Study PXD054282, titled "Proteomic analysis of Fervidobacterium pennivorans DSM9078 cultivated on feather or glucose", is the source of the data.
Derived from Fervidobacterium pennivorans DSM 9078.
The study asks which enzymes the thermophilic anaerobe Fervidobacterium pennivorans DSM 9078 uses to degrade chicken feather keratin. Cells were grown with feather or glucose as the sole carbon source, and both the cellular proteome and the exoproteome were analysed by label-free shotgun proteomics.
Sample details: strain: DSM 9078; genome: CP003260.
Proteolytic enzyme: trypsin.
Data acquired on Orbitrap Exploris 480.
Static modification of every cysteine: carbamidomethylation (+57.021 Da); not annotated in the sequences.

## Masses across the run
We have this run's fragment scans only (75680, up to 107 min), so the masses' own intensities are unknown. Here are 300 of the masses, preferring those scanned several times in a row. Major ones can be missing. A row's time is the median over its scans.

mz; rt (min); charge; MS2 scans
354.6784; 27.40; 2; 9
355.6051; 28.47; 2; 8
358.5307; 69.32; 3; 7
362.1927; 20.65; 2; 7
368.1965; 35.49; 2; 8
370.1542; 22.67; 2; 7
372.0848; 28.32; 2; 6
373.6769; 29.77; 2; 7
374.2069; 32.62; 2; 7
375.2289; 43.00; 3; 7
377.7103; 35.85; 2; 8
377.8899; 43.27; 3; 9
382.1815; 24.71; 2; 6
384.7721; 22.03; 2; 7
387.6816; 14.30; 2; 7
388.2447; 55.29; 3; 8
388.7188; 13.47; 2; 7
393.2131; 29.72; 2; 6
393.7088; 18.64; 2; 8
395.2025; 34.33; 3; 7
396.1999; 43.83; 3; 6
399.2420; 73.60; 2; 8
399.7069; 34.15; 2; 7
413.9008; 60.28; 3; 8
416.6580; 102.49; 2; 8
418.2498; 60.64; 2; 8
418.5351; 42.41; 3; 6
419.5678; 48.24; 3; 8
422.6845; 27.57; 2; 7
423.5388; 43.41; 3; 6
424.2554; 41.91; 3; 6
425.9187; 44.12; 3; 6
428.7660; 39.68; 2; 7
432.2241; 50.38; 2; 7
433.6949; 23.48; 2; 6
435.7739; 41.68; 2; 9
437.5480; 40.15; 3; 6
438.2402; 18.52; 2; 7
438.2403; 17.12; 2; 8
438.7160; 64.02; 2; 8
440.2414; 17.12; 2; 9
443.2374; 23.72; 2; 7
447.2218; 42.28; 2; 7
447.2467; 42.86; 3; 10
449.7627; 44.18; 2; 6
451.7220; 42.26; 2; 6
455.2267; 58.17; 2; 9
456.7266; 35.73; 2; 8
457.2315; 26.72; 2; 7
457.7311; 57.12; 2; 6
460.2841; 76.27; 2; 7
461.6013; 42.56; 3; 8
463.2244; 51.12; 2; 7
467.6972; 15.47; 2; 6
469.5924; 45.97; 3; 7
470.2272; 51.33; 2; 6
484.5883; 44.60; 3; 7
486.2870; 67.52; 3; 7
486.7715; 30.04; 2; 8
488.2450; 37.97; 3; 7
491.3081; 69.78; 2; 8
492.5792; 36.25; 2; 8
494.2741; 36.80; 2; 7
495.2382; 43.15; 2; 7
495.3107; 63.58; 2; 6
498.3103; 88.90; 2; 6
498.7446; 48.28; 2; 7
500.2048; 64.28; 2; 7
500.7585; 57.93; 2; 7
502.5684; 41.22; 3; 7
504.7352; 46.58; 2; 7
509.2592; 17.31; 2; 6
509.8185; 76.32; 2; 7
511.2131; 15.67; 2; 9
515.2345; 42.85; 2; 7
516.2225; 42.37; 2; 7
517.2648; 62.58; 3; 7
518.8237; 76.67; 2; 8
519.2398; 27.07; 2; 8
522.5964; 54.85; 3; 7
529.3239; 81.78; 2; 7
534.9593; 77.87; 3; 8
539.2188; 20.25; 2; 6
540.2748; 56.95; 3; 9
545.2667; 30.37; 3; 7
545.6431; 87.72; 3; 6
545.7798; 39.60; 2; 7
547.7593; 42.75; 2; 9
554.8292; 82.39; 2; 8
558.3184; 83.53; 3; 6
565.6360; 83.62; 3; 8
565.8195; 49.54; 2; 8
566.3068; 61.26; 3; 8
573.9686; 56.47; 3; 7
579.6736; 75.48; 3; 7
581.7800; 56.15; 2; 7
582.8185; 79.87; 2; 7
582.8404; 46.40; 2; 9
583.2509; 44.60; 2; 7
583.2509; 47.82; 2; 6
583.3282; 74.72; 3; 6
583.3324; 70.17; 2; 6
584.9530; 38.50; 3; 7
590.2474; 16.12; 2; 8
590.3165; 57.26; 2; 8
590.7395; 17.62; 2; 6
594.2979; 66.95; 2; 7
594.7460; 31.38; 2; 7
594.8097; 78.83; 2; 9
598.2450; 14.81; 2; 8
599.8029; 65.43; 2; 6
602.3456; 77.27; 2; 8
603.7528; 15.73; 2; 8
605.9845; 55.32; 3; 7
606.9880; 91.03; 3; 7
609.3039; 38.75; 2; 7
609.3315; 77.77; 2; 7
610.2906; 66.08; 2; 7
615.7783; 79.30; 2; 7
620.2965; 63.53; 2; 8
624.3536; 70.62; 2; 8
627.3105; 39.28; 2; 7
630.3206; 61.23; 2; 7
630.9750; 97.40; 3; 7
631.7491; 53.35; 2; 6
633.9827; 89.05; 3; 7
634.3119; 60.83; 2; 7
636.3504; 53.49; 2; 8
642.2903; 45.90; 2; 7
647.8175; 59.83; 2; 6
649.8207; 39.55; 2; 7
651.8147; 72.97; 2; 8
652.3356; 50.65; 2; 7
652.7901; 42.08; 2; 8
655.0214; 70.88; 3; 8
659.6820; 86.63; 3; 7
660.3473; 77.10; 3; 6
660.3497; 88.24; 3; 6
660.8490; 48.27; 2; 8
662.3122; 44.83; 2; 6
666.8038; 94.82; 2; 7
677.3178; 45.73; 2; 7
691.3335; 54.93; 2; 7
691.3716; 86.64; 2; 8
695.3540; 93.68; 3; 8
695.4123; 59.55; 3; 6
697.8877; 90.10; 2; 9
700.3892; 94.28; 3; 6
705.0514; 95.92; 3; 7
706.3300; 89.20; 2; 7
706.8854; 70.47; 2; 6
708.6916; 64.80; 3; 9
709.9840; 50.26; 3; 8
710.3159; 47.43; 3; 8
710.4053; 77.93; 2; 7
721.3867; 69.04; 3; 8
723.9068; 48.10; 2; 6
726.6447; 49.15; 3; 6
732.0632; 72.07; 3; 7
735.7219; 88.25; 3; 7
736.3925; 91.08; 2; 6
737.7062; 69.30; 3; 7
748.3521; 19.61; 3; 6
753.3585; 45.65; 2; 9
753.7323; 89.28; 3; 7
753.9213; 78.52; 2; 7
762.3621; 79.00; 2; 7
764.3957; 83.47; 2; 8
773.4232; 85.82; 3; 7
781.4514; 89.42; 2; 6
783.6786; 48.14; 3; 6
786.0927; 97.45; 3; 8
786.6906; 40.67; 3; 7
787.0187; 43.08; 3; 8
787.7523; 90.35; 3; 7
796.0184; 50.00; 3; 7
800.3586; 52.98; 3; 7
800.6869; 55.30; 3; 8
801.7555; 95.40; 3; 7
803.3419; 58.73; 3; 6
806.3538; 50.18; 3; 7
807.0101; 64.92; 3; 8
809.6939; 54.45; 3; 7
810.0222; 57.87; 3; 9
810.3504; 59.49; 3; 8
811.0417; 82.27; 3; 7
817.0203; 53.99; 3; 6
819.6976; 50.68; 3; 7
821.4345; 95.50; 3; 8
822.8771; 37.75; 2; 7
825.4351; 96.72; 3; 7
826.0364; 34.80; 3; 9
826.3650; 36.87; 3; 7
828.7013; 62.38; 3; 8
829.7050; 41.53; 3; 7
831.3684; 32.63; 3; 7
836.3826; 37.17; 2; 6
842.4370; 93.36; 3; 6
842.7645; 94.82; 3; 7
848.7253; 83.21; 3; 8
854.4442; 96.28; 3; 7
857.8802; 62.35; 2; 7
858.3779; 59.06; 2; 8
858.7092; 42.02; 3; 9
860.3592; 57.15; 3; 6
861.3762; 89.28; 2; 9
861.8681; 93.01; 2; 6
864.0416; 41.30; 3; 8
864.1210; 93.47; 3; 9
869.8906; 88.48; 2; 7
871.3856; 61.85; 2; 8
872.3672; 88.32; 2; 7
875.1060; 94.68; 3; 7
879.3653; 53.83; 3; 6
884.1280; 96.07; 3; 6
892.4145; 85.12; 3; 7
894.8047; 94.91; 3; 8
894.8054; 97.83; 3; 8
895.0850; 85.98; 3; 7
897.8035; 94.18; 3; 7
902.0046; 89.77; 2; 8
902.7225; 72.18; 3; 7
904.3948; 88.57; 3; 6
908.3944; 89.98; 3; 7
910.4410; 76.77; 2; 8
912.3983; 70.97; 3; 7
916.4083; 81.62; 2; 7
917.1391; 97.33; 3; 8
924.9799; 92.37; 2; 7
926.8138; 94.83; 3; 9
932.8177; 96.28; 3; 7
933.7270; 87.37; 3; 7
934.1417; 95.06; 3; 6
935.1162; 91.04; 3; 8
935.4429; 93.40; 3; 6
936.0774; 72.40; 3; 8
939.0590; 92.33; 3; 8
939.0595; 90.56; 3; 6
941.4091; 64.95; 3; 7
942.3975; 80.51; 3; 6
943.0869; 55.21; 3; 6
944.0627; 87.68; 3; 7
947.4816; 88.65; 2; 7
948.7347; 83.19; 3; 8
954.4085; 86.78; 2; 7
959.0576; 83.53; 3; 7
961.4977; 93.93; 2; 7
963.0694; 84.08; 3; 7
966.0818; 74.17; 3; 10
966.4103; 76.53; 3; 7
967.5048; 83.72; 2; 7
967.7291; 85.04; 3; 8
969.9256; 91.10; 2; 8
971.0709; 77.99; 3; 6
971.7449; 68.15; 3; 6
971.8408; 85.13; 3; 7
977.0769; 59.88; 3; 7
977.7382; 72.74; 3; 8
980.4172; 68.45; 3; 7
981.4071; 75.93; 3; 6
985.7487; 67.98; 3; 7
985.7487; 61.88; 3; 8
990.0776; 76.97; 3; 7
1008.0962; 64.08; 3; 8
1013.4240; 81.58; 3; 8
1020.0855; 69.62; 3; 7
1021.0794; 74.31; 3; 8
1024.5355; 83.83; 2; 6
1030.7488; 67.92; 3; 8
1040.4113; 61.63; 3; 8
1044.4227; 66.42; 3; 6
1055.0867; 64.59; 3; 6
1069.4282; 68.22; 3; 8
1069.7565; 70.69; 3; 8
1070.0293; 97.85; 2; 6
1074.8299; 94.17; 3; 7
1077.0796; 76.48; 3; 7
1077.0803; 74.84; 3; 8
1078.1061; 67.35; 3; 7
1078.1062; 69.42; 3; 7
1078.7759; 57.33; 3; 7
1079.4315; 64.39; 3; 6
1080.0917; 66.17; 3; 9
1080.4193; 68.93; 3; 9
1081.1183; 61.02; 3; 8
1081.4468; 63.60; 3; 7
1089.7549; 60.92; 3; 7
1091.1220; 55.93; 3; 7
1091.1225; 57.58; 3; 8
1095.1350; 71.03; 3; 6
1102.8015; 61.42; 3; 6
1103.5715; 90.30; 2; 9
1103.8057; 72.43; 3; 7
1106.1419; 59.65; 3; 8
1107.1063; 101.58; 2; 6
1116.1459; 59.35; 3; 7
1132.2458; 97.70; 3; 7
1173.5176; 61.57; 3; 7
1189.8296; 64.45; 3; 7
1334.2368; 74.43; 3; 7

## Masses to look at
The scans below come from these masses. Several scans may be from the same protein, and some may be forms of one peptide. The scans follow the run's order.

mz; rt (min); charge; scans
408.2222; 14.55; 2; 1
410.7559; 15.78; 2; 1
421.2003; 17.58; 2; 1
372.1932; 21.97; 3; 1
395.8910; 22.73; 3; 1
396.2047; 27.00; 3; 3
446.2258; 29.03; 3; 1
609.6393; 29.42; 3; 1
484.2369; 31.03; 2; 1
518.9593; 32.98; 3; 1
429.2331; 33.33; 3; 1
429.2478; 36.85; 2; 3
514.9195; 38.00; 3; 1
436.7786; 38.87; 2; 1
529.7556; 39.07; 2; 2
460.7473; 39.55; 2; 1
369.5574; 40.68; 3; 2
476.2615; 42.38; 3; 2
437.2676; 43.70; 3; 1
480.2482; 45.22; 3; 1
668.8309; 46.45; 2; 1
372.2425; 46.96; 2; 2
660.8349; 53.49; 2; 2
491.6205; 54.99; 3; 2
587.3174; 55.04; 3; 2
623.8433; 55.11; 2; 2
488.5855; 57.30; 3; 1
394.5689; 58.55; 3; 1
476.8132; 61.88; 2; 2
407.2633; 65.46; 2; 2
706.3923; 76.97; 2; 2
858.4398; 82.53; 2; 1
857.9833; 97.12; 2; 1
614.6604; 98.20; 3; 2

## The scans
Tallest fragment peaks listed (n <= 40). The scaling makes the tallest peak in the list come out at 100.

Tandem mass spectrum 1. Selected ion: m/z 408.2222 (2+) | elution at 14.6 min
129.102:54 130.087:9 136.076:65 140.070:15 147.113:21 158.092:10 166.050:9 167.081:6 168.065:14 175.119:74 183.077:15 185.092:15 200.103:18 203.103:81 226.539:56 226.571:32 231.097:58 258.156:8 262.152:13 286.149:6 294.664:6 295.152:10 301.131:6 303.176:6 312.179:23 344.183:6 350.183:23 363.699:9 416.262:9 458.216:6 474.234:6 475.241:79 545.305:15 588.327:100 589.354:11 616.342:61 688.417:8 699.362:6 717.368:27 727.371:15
Peak assignments:
- 175.12: y1 +R
- 303.18: y2 +Q
- 416.26: y3 +L
- 545.31: y4 +E
- 616.34: y5 +A
- 200.10: b2 +AQ
- 158.09: y1-NH3
- 286.15: y2-NH3
- 727.37: y6-NH3
- 363.70: y6-H2O++
- 183.08: b2-NH3
Best match: AQAELQR
P(correct): 0.99
Next best: none found
Protein: Lon protease (lon, H9UA14)

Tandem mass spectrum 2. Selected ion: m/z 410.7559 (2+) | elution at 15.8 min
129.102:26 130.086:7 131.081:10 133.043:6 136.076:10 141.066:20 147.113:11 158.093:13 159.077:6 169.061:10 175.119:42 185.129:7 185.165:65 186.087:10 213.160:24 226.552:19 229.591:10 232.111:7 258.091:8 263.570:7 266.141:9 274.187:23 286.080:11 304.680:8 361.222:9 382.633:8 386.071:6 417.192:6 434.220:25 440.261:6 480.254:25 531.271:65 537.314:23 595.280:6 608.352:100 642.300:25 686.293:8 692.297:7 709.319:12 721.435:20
Peak assignments:
- 147.11: y1 +K
- 537.31: y4 +AYR
- 608.35: y5 +A
- 304.68: y5++
- 721.44: y6 +L
- 361.22: y6++
- 213.16: b2 +VL
- 129.10: y1-H2O
- 130.09: y1-NH3
- 185.17: a2
- 136.08: imm(Y)
Best match: VLAAYRK
P(correct): 0.90
Next best: none found
Protein: Lon protease (lon, H9UA14)

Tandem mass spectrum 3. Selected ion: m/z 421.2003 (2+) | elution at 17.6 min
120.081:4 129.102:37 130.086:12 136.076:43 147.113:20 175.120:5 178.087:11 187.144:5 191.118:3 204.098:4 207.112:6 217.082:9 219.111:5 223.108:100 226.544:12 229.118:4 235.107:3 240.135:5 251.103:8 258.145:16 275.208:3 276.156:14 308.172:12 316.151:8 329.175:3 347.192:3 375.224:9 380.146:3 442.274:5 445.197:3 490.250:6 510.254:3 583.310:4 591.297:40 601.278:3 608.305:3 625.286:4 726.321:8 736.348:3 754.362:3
Peak assignments:
- 147.11: y1 +K
- 276.16: y2 +E
- 375.22: y3 +V
- 490.25: y4 +D
- 591.30: y5 +T
- 754.36: y6 +Y
- 251.10: b2 +SY
- 129.10: y1-H2O
- 130.09: y1-NH3
- 258.15: y2-H2O
- 736.35: y6-H2O
- 223.11: a2
- 217.08: int(TD)
- 229.12: int(VE)
- 316.15: int(TDV)
- 380.15: int(YTD)
- 136.08: imm(Y)
Best match: SYTDVEK
P(correct): 0.99
Next best: none found
Protein: Lon protease (lon, H9UA14)

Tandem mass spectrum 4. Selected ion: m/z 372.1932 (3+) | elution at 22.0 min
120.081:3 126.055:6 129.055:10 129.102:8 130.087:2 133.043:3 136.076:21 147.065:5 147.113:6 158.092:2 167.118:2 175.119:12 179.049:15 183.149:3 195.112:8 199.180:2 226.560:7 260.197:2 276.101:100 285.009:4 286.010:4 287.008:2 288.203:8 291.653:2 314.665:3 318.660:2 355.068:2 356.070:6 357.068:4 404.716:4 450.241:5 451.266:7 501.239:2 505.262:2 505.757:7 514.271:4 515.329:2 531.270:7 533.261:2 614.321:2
Peak assignments:
- 175.12: y1 +R
- 288.20: y2 +L
- 451.27: y3 +Y
- 450.24: y6++ +REY
- 514.27: y7++ +Q
- 501.24: b4
- 158.09: y1-NH3
- 505.26: y7-H2O++
- 505.76: y7-NH3++
- 136.08: imm(Y)
Best match: SQREYYLR
P(correct): 0.99
Next best: none found
Protein: Lon protease (lon, H9UA14)

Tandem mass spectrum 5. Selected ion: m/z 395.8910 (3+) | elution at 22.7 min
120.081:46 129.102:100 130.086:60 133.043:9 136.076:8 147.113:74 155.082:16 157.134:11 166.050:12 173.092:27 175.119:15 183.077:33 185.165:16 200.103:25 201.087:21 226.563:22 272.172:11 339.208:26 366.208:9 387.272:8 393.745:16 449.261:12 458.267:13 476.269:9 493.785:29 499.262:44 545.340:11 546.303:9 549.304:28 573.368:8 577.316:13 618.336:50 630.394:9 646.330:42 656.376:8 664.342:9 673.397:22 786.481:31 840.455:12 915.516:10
Against scan 1, the neutral mass is about 370.22 Da heavier. Shared peaks include that scan's b2. Shifted by that mass: that scan's y1 to 545.34 (y4 here), y2 to 673.40 (y5 here), y3 to 786.48 (y6 here).
Peak assignments:
- 147.11: y1 +K
- 545.34: y4 +RLE
- 673.40: y5 +Q
- 786.48: y6 +L
- 393.75: y6++
- 458.27: y7++ +E
- 493.79: y8++ +A
- 200.10: b2 +AQ
- 129.10: y1-H2O
- 130.09: y1-NH3
- 656.38: y5-NH3
- 449.26: y7-H2O++
- 549.30: y9-NH3++
- 183.08: b2-NH3
Best match: AQAELQRLEK
P(correct): 0.99
Next best: none found
Protein: Lon protease (lon, H9UA14)

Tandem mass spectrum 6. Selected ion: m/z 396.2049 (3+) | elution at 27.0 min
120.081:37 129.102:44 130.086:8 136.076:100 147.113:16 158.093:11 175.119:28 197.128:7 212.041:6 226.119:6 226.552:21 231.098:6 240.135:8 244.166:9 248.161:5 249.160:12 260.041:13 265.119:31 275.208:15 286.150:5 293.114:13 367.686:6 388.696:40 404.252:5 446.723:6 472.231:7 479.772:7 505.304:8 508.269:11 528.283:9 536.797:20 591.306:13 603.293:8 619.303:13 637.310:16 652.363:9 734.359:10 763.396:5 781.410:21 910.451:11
Peak assignments:
- 147.11: y1 +K
- 275.21: y2 +K
- 404.25: y3 +E
- 505.30: y4 +T
- 652.36: y5 +F
- 781.41: y6 +E
- 910.45: y7 +E
- 129.10: y1-H2O
- 130.09: y1-NH3
- 763.40: y6-H2O
- 446.72: y7-H2O++
- 249.16: a2
- 231.10: int(TE)
- 265.12: int(YE-CO)
- 293.11: int(YE)
- 120.08: imm(F)
- 136.08: imm(Y)
Best match: IYEEFTEKK
P(correct): 0.99
Next best: none found
Protein: Lon protease (lon, H9UA14)

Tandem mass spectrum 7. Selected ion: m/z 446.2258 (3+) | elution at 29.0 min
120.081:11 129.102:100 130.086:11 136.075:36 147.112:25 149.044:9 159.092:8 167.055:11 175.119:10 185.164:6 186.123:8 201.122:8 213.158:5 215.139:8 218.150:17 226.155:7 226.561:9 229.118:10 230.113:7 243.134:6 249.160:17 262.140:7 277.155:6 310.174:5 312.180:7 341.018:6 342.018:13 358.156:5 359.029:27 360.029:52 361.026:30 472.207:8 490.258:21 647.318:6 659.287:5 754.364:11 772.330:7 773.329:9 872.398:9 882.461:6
Peak assignments:
- 147.11: y1 +K
- 310.17: y2 +Y
- 754.36: y6
- 882.46: y7 +K
- 490.26: y8++ +P
- 243.13: b2 +IE
- 358.16: b3 +D
- 129.10: y1-H2O
- 130.09: y1-NH3
- 215.14: a2
- 136.08: imm(Y)
Best match: IEDPKESDLYK
P(correct): 0.99
Next best: none found
Protein: Lon protease (lon, H9UA14)

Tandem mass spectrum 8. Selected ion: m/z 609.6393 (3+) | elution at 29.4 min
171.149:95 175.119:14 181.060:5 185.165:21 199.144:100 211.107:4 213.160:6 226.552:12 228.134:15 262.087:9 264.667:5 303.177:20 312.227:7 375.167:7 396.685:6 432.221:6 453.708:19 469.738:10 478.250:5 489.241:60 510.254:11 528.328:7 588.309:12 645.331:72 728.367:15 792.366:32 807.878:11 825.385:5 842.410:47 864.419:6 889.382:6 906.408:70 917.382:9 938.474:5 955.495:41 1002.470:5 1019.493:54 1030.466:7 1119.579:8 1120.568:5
Peak assignments:
- 175.12: y1 +R
- 303.18: y2 +Q
- 528.33: y4 +PK
- 264.67: y4++
- 1119.58: y9
- 807.88: y13++
- 864.42: y14++ +L
- 213.16: b2 +VL
- 185.17: a2
Best match: VLNEDHYGLEEPKQR
P(correct): 0.90
Next best: none found
Protein: Lon protease (lon, H9UA14)
Likely interfering peptide: VVINM[+15.9949]GVGEGAR (2+), giving b2 199.14, b3 312.23, y4 432.22, y5 489.24, y6 588.31, y7 645.33, y8 792.37, y9 906.41, y10 1019.49

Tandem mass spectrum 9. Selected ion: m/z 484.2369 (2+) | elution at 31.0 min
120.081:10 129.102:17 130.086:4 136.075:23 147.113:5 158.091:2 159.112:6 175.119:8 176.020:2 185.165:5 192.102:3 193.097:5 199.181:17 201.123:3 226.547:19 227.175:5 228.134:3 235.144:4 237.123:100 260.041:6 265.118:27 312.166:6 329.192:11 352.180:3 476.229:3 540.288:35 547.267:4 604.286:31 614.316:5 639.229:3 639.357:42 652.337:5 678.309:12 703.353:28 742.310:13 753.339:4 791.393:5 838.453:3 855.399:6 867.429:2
Peak assignments:
- 175.12: y1 +R
- 329.19: y3 +PG
- 476.23: y4 +M[+15.9949]
- 547.27: y5 +A
- 604.29: y6 +G
- 703.35: y7 +V
- 352.18: y7++
- 265.12: b2 +TY
- 158.09: y1-NH3
- 312.17: y3-NH3
- 540.29: y6-CH4SO
- 639.36: y7-CH4SO
- 237.12: a2
- 228.13: int(VGA)
- 136.08: imm(Y)
Best match: TYVGAM[+15.9949]PGR
P(correct): 0.99
Next best: none found
Protein: Lon protease (lon, H9UA14)

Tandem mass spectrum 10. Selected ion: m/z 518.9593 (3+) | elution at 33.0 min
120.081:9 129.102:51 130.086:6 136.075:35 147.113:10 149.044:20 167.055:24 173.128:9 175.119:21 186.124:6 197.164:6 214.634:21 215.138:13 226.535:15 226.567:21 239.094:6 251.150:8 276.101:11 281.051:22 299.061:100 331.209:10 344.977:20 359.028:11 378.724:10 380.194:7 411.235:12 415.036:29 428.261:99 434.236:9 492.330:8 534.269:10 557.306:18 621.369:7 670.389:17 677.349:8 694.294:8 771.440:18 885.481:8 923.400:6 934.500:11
Peak assignments:
- 175.12: y1 +R
- 331.21: y3 +GV
- 428.26: y4 +P
- 214.63: y4++
- 557.31: y5 +E
- 670.39: y6 +L
- 771.44: y7 +T
- 934.50: y8 +Y
- 492.33: b4
- 621.37: b5 +E
- 885.48: b7 +YT
- 411.24: y4-NH3
- 434.24: b7-H2O++
- 380.19: int(IHE)
- 136.08: imm(Y)
Best match: KIIHEYTLEPGVR
P(correct): 0.99
Next best: none found
Protein: Lon protease (lon, H9UA14)

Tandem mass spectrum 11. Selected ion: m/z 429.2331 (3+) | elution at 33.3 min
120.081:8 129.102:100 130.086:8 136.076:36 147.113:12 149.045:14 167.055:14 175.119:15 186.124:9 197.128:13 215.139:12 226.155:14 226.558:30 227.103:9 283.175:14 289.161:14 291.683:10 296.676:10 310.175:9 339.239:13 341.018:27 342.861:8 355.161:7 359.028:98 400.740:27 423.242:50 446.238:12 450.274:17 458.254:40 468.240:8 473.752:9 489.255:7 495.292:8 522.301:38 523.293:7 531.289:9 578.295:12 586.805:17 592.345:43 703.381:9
Peak assignments: no ion series assigned
Best match: none found

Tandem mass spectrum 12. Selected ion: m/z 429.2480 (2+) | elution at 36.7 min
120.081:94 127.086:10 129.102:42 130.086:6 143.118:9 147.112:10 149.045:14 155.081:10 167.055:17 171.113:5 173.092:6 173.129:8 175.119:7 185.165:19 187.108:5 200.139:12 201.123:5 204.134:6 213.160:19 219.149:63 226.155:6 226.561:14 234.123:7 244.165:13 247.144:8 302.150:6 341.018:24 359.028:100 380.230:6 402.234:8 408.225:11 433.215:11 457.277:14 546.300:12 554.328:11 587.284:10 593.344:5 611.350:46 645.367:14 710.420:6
Peak assignments:
- 147.11: y1 +K
- 204.13: y2 +G
- 457.28: y5 +PGV
- 554.33: y6 +P
- 611.35: y7 +G
- 710.42: y8 +V
- 247.14: b2 +FV
- 129.10: y1-H2O
- 130.09: y1-NH3
- 187.11: y2-NH3
- 219.15: a2
- 408.23: int(PPGVG)
- 120.08: imm(F)
Best match: FVGPPGVGK
P(correct): 0.99
Next best: none found
Protein: Lon protease (lon, H9UA14)

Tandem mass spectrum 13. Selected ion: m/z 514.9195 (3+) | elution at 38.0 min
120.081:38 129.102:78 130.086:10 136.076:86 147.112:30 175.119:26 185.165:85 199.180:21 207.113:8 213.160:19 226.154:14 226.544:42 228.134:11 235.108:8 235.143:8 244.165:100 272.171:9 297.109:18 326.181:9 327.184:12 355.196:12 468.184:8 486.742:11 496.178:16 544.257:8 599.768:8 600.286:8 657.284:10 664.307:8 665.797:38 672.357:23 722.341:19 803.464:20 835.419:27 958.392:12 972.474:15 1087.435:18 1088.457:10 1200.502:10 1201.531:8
Against scan 8, this peptide measures about 284.16 Da lighter. Recurring here: scan 8's b2. Moved by the same mass, divided by the ion's charge: scan 8's y4 to 244.17 (y2 here), y9 to 835.42 (y7 here), y13++ to 665.80 (y11++ here), y14++ to 722.34 (y12++ here).
Peak assignments:
- 147.11: y1 +K
- 244.17: y2 +P
- 672.36: y6
- 835.42: y7 +Y
- 972.47: y8 +H
- 486.74: y8++
- 544.26: y9++ +D
- 665.80: y11++ +NE
- 722.34: y12++ +L
- 213.16: b2 +VL
- 129.10: y1-H2O
- 130.09: y1-NH3
- 226.15: y2-H2O
- 355.20: y3-H2O
- 599.77: y10-H2O++
- 657.28: y11-NH3++
- 185.17: a2
- 228.13: int(LN)
- 496.18: int(NEDH)
- 136.08: imm(Y)
Best match: VLNEDHYGLEEPK
P(correct): 0.99
Next best: none found
Protein: Lon protease (lon, H9UA14)

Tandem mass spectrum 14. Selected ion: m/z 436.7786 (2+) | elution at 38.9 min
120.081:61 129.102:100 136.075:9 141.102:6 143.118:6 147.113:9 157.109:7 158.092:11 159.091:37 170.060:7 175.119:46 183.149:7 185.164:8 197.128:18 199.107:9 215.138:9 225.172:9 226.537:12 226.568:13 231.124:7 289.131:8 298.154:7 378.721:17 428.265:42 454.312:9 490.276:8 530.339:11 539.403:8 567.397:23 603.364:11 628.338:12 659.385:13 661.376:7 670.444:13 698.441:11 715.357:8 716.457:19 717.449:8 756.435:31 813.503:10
Peak assignments:
- 175.12: y1 +R
- 490.28: y4 +ALM
- 603.36: y5 +I
- 716.46: y6 +L
- 454.31: b4
- 567.40: b5 +L
- 698.44: b6 +M
- 157.11: y1-H2O
- 158.09: y1-NH3
- 289.13: y2-NH3
- 539.40: a5
- 670.44: a6
- 428.27: p-NH3++
Best match: RLIALMR
P(correct): 0.99
Next best: none found
Protein: Lon protease (lon, H9UA14)

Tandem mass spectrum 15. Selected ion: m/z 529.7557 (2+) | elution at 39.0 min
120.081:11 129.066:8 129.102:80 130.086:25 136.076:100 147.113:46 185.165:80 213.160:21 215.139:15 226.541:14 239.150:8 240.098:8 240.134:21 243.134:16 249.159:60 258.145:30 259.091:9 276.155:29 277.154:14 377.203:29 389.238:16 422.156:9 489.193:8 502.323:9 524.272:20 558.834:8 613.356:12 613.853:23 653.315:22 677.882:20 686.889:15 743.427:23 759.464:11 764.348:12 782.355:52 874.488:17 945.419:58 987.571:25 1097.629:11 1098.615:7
Compared with scan 6, this peptide measures about 128.10 Da lighter. Shared peaks include scan 6's y1. Moved by the same mass: scan 6's y3 to 276.16 (y2 here), y4 to 377.20 (y3 here), y5 to 524.27 (y4 here), y6 to 653.32 (y5 here), y7 to 782.36 (y6 here).
Peak assignments:
- 147.11: y1 +K
- 276.16: y2 +E
- 377.20: y3 +T
- 524.27: y4 +F
- 653.32: y5 +E
- 782.36: y6 +E
- 945.42: y7 +Y
- 277.15: b2 +IY
- 129.10: y1-H2O
- 130.09: y1-NH3
- 258.15: y2-H2O
- 764.35: y6-H2O
- 249.16: a2
- 259.09: int(EE)
- 422.16: int(YEE)
- 120.08: imm(F)
- 136.08: imm(Y)
Best match: IYEEFTEK
P(correct): 0.99
Next best: none found
Protein: Lon protease (lon, H9UA14)
Likely interfering peptide: VLEQKLDKEILEK (3+), giving b2 213.16, y3 389.24, y4 502.32, y6 759.46, y7 874.49, y8 987.57

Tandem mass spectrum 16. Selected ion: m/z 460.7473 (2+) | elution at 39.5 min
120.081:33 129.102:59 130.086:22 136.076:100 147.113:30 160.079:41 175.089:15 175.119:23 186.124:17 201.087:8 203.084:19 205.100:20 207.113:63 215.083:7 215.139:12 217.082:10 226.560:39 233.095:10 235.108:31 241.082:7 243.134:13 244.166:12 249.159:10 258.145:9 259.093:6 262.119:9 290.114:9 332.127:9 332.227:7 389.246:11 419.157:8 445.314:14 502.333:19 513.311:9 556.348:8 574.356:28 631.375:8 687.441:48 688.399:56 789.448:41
Peak assignments:
- 175.12: y1 +R
- 389.25: y3 +TL
- 502.33: y4 +I
- 631.38: y5 +E
- 688.40: y6 +G
- 789.45: y7 +T
- 233.10: b2 +MT
- 290.11: b3 +G
- 419.16: b4 +E
- 215.08: b2-H2O
- 205.10: a2
- 262.12: a3
Best match: MTGEITLR
P(correct): 0.99
Next best: none found
Protein: Lon protease (lon, H9UA14)

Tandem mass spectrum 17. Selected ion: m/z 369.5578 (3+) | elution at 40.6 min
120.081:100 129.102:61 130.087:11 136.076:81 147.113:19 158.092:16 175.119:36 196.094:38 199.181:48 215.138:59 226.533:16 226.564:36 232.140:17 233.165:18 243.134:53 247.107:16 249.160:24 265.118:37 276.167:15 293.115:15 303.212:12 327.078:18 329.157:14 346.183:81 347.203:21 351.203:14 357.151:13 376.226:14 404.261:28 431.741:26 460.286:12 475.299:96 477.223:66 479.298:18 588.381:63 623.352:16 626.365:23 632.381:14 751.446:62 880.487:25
Peak assignments:
- 147.11: y1 +K
- 303.21: y2 +R
- 404.26: y3 +T
- 475.30: y4 +A
- 588.38: y5 +L
- 751.45: y6 +Y
- 376.23: y6++
- 880.49: y7 +E
- 129.10: y1-H2O
- 130.09: y1-NH3
- 431.74: y7-H2O++
- 199.18: a2
- 136.08: imm(Y)
Best match: ILEYLATRK
P(correct): 0.99
Next best: none found
Protein: Lon protease (lon, H9UA14)

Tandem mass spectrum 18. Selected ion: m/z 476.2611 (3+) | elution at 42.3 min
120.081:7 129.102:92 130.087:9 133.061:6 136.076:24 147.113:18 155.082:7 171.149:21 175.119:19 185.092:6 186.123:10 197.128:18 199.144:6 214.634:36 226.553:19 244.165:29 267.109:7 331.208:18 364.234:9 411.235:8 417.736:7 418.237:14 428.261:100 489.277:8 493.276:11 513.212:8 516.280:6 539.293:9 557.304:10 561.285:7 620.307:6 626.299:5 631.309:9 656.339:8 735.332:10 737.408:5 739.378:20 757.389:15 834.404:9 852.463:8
Against scan 10, the neutral mass is about 128.09 Da lighter. Shared peaks include scan 10's y1, y3, y4, y4++ and y5. Shifted by that mass: that scan's b4 to 364.23 (b3 here), b5 to 493.28 (b4 here), b7 to 757.39 (b6 here).
Peak assignments:
- 175.12: y1 +R
- 331.21: y3 +GV
- 428.26: y4 +P
- 214.63: y4++
- 557.30: y5 +E
- 364.23: b3 +IIH
- 493.28: b4 +E
- 656.34: b5 +Y
- 757.39: b6 +T
- 411.24: y4-NH3
- 539.29: y5-H2O
- 739.38: b6-H2O
- 852.46: b7-H2O
- 155.08: int(PG)
- 267.11: int(HE)
- 136.08: imm(Y)
Best match: IIHEYTLEPGVR
P(correct): 0.99
Next best: none found
Protein: Lon protease (lon, H9UA14)

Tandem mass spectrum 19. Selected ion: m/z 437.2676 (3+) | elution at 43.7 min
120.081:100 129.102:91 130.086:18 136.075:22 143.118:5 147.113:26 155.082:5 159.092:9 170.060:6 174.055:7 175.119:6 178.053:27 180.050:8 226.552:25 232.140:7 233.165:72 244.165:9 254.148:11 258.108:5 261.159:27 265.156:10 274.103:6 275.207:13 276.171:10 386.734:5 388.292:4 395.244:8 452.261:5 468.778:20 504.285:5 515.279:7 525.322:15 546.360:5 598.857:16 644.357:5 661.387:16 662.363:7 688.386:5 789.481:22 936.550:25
Peak assignments:
- 147.11: y1 +K
- 275.21: y2 +K
- 388.29: y3 +I
- 546.36: y5 +SA
- 661.39: y6 +D
- 789.48: y7 +K
- 395.24: y7++
- 936.55: y8 +F
- 468.78: y8++
- 525.32: y9++ +I
- 598.86: y10++ +F
- 261.16: b2 +IF
- 129.10: y1-H2O
- 130.09: y1-NH3
- 644.36: y6-NH3
- 386.73: y7-NH3++
- 233.17: a2
- 274.10: int(DSA)
- 276.17: int(FK)
- 504.29: int(IFKD)
- 120.08: imm(F)
Best match: IFIFKDSAIKK
P(correct): 0.99
Next best: none found
Protein: Lon protease (lon, H9UA14)

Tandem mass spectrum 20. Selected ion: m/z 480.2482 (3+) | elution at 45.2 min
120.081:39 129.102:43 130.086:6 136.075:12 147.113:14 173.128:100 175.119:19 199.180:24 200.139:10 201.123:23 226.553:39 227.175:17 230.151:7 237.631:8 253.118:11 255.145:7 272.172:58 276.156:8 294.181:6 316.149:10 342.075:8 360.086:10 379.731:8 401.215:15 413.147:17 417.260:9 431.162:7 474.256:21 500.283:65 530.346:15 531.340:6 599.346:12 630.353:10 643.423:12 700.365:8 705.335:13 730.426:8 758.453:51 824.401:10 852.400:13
Peak assignments: no ion series assigned
Best match: unidentified

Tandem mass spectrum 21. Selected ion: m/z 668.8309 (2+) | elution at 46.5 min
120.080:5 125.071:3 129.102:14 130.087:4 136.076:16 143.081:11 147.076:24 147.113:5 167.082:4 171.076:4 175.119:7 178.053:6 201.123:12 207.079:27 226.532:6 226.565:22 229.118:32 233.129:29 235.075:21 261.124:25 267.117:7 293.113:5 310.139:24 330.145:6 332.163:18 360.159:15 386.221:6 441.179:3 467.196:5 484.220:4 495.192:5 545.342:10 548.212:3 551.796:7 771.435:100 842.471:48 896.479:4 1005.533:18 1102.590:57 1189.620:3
Peak assignments:
- 175.12: y1 +R
- 545.34: y5
- 771.44: y7 +PE
- 386.22: y7++
- 842.47: y8 +A
- 1005.53: y9 +Y
- 1102.59: y10 +P
- 551.80: y10++
- 1189.62: y11 +S
- 235.08: b2 +M[+15.9949]S
- 495.19: b4 +PY
- 171.08: b2-CH4SO
- 548.21: b5-H2O
- 207.08: a2
- 467.20: a4
- 233.13: int(PY-CO)
- 261.12: int(PY)
- 332.16: int(PYA)
- 136.08: imm(Y)
Best match: M[+15.9949]SPYAPEASVIR
P(correct): 0.99
Next best: none found
Protein: Lon protease (lon, H9UA14)

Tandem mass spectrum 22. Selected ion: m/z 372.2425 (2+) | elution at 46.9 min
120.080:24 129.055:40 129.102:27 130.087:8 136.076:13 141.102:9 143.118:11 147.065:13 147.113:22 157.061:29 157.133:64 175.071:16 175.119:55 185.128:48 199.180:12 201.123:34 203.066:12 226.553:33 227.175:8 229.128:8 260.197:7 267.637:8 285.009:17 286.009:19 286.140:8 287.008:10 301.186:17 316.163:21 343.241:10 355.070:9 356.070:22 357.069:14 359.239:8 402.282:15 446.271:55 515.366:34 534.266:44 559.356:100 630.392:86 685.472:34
Peak assignments:
- 175.12: y1 +R
- 359.24: y3 +LA
- 446.27: y4 +S
- 559.36: y5 +L
- 630.39: y6 +A
- 185.13: b2 +IA
- 229.13: y2-NH3
- 157.13: a2
- 201.12: int(LS)
Best match: IALSLAR
P(correct): 0.99
Next best: none found
Protein: Lon protease (lon, H9UA14)

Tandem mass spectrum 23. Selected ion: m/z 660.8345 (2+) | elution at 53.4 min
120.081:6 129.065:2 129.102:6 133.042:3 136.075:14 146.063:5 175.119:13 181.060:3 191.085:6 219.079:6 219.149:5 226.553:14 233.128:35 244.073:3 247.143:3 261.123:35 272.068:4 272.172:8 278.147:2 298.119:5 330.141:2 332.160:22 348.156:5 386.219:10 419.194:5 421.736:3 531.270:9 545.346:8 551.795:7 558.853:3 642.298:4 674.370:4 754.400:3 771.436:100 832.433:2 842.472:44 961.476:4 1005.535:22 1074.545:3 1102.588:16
Relative to scan 21, this peptide measures about 15.99 Da lighter. Recurring here: scan 21's y1, y5, y7, y7++, y8, y9, y10 and y10++. Shifted by that mass: scan 21's b2 to 219.08.
Peak assignments:
- 175.12: y1 +R
- 545.35: y5
- 771.44: y7 +PE
- 386.22: y7++
- 842.47: y8 +A
- 421.74: y8++
- 1005.54: y9 +Y
- 1102.59: y10 +P
- 551.80: y10++
- 219.08: b2 +MS
- 754.40: y7-NH3
- 298.12: b3-H2O
- 191.09: a2
- 233.13: int(PY-CO)
- 261.12: int(PY)
- 332.16: int(PYA)
- 348.16: int(SPY)
- 419.19: int(SPYA)
- 136.08: imm(Y)
Best match: MSPYAPEASVIR
P(correct): 0.99
Next best: none found
Protein: Lon protease (lon, H9UA14)

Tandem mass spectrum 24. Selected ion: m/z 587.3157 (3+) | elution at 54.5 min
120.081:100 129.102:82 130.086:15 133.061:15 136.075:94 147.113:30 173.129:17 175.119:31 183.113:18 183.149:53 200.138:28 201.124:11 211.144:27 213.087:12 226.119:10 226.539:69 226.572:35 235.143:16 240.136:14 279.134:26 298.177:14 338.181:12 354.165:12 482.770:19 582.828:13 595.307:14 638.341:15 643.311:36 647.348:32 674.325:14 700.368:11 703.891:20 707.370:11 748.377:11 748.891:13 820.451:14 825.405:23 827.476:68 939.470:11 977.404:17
Peak assignments:
- 147.11: y1 +K
- 827.48: y7
- 482.77: y8++ +H
- 582.83: y10++ +TV
- 647.35: y11++ +E
- 703.89: y12++ +L
- 354.17: b3 +[-17.0265]-QEL
- 129.10: y1-H2O
- 130.09: y1-NH3
- 638.34: y11-H2O++
- 213.09: a2
- 338.18: int(TVH)
Best match: [-17.0265]-QELLETVHPANRLEK
P(correct): 0.90
Next best: none found
Protein: Lon protease (lon, H9UA14)

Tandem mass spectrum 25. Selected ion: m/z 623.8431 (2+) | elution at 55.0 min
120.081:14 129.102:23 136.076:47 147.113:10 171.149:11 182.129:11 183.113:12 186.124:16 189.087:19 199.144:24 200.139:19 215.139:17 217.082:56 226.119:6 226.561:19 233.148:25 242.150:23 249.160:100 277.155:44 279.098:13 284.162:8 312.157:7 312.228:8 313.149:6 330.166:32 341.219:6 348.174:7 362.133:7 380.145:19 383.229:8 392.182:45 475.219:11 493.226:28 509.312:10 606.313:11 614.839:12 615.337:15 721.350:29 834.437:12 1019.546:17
Peak assignments:
- 147.11: y1 +K
- 721.35: y6
- 834.44: y7 +L
- 1019.55: y9 +GK
- 129.10: y1-H2O
- 277.16: y2-NH3
- 509.31: b5-NH3
- 200.14: a2
- 614.84: p-H2O++
- 615.34: p-NH3++
- 120.08: imm(F)
Best match: QVGKLPDNTFK
P(correct): 0.80
Next best: other, probability 0.20
Protein: Lon protease (lon, H9UA14), if the peptide is right

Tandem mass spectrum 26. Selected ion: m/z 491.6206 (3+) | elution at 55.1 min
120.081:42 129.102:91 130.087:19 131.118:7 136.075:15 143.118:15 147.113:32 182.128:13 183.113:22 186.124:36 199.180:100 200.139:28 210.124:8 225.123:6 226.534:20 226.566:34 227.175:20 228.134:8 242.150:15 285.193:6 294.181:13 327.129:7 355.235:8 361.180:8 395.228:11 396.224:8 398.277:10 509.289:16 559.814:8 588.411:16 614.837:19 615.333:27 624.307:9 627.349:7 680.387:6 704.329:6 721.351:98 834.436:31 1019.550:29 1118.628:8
Peak assignments:
- 147.11: y1 +K
- 294.18: y2 +F
- 395.23: y3 +T
- 721.35: y6 +PDN
- 361.18: y6++
- 834.44: y7 +L
- 1019.55: y9 +GK
- 1118.63: y10 +V
- 559.81: y10++
- 680.39: y12++ +IQ
- 227.18: b2 +II
- 355.24: b3 +Q
- 129.10: y1-H2O
- 130.09: y1-NH3
- 704.33: y6-NH3
- 614.84: y11-H2O++
- 615.33: y11-NH3++
- 199.18: a2
- 186.12: int(GK)
- 200.14: int(QV-CO)
- 228.13: int(QV)
- 242.15: int(IQ)
- 285.19: int(VGK)
- 327.13: int(PDN)
- 398.28: int(VGKL)
- 120.08: imm(F)
Best match: IIQVGKLPDNTFK
P(correct): 0.99
Next best: none found
Protein: Lon protease (lon, H9UA14)

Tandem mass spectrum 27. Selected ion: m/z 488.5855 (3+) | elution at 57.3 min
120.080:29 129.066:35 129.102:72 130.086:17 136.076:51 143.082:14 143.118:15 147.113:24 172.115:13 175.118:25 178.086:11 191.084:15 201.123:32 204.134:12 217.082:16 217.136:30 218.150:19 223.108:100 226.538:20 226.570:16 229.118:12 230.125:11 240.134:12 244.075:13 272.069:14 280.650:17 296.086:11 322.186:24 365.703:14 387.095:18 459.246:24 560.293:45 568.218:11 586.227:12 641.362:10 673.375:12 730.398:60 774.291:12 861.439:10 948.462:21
Peak assignments:
- 147.11: y1 +K
- 218.15: y2 +A
- 641.36: y5 +FYI
- 129.10: y1-H2O
- 130.09: y1-NH3
- 201.12: y2-NH3
- 223.11: a2
- 120.08: imm(F)
- 136.08: imm(Y)
Best match: SYTDVEKFYIAK
P(correct): 0.75
Next best: other, probability 0.25
Protein: Lon protease (lon, H9UA14), if the peptide is right

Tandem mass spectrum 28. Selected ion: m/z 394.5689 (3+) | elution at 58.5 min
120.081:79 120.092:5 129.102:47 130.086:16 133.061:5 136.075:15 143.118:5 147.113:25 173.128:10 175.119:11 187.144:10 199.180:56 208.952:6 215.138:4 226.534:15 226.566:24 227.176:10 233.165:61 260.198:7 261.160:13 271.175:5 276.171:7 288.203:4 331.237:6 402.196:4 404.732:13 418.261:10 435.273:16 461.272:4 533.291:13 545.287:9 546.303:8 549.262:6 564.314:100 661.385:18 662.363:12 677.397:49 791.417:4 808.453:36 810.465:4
Compared with scan 19, this peptide measures about 128.10 Da lighter. Shared peaks include that scan's b2 and y1. Moved by the same mass: scan 19's y3 to 260.20 (y2 here), y5 to 418.26 (y4 here), y6 to 533.29 (y5 here), y7 to 661.39 (y6 here), y8 to 808.45 (y7 here).
Peak assignments:
- 147.11: y1 +K
- 260.20: y2 +I
- 331.24: y3 +A
- 418.26: y4 +S
- 533.29: y5 +D
- 661.39: y6 +K
- 808.45: y7 +F
- 404.73: y7++
- 461.27: y8++ +I
- 261.16: b2 +IF
- 129.10: y1-H2O
- 130.09: y1-NH3
- 791.42: y7-NH3
- 233.17: a2
- 276.17: int(FK)
- 402.20: int(KDSA)
- 120.08: imm(F)
Best match: IFIFKDSAIK
P(correct): 0.99
Next best: none found
Protein: Lon protease (lon, H9UA14)

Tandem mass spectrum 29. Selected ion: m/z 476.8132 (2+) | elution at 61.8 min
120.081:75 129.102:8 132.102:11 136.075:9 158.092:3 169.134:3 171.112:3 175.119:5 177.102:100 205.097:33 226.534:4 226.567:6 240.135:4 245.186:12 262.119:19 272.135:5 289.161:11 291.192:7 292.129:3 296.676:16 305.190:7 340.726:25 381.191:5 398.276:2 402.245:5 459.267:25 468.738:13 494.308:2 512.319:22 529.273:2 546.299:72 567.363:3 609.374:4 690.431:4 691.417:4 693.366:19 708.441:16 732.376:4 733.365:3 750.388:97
Peak assignments:
- 132.10: y1 +L
- 245.19: y2 +I
- 171.11: b2 +LG
- 398.28: b4 +VK
- 512.32: b5 +N
- 609.37: b6 +P
- 305.19: b6++
- 708.44: b7 +V
- 494.31: b5-H2O
- 296.68: b6-NH3++
- 690.43: b7-H2O
- 691.42: b7-NH3
Best match: LGVKNPVIL
P(correct): 0.99
Next best: none found
Protein: Lon protease (lon, H9UA14)

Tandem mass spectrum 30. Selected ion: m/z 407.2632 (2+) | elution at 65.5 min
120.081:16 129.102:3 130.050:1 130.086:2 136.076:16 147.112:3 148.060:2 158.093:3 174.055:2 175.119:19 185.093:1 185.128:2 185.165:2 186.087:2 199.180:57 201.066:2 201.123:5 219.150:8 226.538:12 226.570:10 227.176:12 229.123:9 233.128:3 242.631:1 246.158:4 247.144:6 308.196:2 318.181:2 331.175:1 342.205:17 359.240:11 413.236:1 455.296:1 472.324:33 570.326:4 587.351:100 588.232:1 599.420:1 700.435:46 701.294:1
Peak assignments:
- 175.12: y1 +R
- 246.16: y2 +A
- 359.24: y3 +L
- 472.32: y4 +I
- 587.35: y5 +D
- 700.44: y6 +L
- 227.18: b2 +IL
- 342.21: b3 +D
- 158.09: y1-NH3
- 455.30: y4-NH3
- 570.33: y5-NH3
- 199.18: a2
- 185.13: int(LA)
Best match: ILDILAR
P(correct): 0.50
Next best: LLDLLAR, probability 0.50
Protein: Lon protease (lon, H9UA14)

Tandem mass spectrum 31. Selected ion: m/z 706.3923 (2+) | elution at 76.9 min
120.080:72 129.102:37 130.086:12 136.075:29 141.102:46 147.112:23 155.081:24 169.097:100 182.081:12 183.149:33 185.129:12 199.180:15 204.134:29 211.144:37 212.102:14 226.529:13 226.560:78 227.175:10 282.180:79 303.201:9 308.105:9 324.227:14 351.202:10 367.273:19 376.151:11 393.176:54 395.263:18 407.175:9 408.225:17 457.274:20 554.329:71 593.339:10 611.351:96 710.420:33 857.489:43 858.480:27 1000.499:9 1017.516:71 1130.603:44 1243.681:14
Relative to scan 12, the neutral mass is about 554.29 Da heavier. Shared peaks include scan 12's y1, y2, y5, y6, y7 and y8.
Peak assignments:
- 147.11: y1 +K
- 204.13: y2 +G
- 303.20: y3 +V
- 457.27: y5 +PG
- 554.33: y6 +P
- 611.35: y7 +G
- 710.42: y8 +V
- 857.49: y9 +F
- 1017.52: y10 +C
- 1130.60: y11 +I
- 1243.68: y12 +I
- 169.10: b2 +AP
- 282.18: b3 +I
- 395.26: b4 +I
- 129.10: y1-H2O
- 130.09: y1-NH3
- 1000.50: y10-NH3
- 141.10: a2
- 155.08: int(GP)
- 183.15: int(PI-CO)
- 199.18: int(II-CO)
- 211.14: int(PI)
- 227.18: int(II)
- 308.11: int(CF)
- 324.23: int(PII)
- 351.20: int(VGPP)
- 407.18: int(CFV)
- 408.23: int(PPGVG)
- 120.08: imm(F)
Best match: APIICFVGPPGVGK
P(correct): 0.99
Next best: none found
Protein: Lon protease (lon, H9UA14)

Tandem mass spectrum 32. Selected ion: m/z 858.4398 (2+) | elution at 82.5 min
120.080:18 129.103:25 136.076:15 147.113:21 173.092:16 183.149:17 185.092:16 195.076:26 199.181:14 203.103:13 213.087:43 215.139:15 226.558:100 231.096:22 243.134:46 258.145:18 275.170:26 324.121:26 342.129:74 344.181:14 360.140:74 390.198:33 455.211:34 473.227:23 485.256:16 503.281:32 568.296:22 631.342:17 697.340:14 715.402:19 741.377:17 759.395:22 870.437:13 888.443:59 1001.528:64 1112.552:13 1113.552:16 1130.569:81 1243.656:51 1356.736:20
Peak assignments:
- 147.11: y1 +K
- 275.17: y2 +Q
- 390.20: y3 +D
- 503.28: y4 +L
- 631.34: y5 +Q
- 759.40: y6 +Q
- 888.44: y7 +E
- 1001.53: y8 +I
- 1130.57: y9 +E
- 1243.66: y10 +L
- 1356.74: y11 +L
- 231.10: b2 +ET
- 360.14: b3 +E
- 473.23: b4 +L
- 129.10: y1-H2O
- 258.15: y2-NH3
- 870.44: y7-H2O
- 1112.55: y9-H2O
- 1113.55: y9-NH3
- 213.09: b2-H2O
- 342.13: b3-H2O
- 455.21: b4-H2O
- 568.30: b5-H2O
- 697.34: b6-H2O
- 203.10: a2
- 215.14: int(EL-CO)
- 243.13: int(EL)
- 344.18: int(TEL)
Best match: ETELLEIEQQLDQK
P(correct): 0.99
Next best: none found
Protein: Lon protease (lon, H9UA14)

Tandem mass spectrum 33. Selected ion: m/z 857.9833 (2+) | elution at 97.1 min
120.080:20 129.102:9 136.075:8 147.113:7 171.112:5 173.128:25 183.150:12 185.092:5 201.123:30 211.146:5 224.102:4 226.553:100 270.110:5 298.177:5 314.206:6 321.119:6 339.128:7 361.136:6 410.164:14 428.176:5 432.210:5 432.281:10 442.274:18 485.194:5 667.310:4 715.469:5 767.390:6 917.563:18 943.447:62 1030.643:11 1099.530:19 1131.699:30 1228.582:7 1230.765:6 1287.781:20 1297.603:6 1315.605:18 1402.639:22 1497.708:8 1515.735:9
Peak assignments:
- 147.11: y1 +K
- 432.28: y4 +SVV
- 715.47: y7 +ALV
- 917.56: y9 +TT
- 1030.64: y10 +I
- 1131.70: y11 +T
- 1230.77: y12 +V
- 1287.78: y13 +G
- 270.11: b3 +DGP
- 428.18: b5 +SA
- 485.19: b6 +G
- 129.10: y1-H2O
- 339.13: b4-H2O
- 410.16: b5-H2O
- 667.31: b8-H2O
- 314.21: int(VTI)
Best match: DGPSAGVTITTALVSVVK
P(correct): 0.99
Next best: none found
Protein: Lon protease (lon, H9UA14)

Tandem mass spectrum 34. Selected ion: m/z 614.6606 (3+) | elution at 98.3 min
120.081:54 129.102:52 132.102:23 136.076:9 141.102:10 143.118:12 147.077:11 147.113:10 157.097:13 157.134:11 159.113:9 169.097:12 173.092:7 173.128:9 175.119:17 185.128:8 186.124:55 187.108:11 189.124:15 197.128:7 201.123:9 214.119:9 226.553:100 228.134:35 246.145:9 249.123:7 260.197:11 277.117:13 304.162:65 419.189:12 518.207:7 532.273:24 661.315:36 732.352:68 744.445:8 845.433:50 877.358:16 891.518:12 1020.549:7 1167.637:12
Peak assignments:
- 147.11: y1 +K
- 260.20: y2 +L
- 744.45: y6
- 891.52: y7 +F
- 1020.55: y8 +E
- 1167.64: y9 +F
- 214.12: b2 +NV
- 129.10: y1-H2O
- 186.12: a2
- 120.08: imm(F)
Best match: NVGEKFFEFELEILK
P(correct): 0.99
Next best: none found
Protein: Lon protease (lon, H9UA14)

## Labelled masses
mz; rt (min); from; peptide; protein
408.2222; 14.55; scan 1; AQAELQR; lon
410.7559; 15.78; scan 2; VLAAYRK; lon
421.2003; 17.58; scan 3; SYTDVEK; lon
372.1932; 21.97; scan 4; SQREYYLR; lon
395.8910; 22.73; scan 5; AQAELQRLEK; lon
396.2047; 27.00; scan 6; IYEEFTEKK; lon
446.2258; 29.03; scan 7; IEDPKESDLYK; lon
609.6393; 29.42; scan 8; VLNEDHYGLEEPKQR; lon
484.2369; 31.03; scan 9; TYVGAM[+15.9949]PGR; lon
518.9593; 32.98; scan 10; KIIHEYTLEPGVR; lon
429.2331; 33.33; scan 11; unknown; -
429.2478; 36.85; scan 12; FVGPPGVGK; lon
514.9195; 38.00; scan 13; VLNEDHYGLEEPK; lon
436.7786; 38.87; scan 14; RLIALMR; lon
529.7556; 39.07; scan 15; IYEEFTEK; lon
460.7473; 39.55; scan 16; MTGEITLR; lon
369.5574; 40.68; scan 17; ILEYLATRK; lon
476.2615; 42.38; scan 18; IIHEYTLEPGVR; lon
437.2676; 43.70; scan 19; IFIFKDSAIKK; lon
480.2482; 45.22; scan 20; unknown; -
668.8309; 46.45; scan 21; M[+15.9949]SPYAPEASVIR; lon
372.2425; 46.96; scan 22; IALSLAR; lon
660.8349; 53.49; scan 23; MSPYAPEASVIR; lon
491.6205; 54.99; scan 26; IIQVGKLPDNTFK; lon
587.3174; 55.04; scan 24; [-17.0265]-QELLETVHPANRLEK; lon
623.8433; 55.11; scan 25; QVGKLPDNTFK (uncertain); lon, if the peptide is right
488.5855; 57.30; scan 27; SYTDVEKFYIAK (uncertain); lon, if the peptide is right
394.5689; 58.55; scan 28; IFIFKDSAIK; lon
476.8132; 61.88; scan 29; LGVKNPVIL; lon
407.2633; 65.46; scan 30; ILDILAR (I or L uncertain); lon
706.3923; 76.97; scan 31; APIICFVGPPGVGK; lon
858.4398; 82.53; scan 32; ETELLEIEQQLDQK; lon
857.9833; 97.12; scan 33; DGPSAGVTITTALVSVVK; lon
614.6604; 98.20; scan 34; NVGEKFFEFELEILK; lon

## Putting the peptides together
- Scans 1, 2, 3, 4, 5, 6, 7, 8, 9, 10, 12, 13, 14, 15, 16, 17, 18, 19, 21, 22, 23, 24, 26, 28, 29, 30, 31, 32, 33 and 34: 29 peptides of Lon protease (lon, H9UA14). These scans cover residues 88-98, 105-117, 131-145, 153-159, 208-243, 251-258, 296-317, 344-367, 374-387, 422-430, 438-446, 518-524, 536-544, 547-569, 665-671, 699-716, 726-733 and 746-752 of its 822 residues. Scans 25 and 27 may belong here too.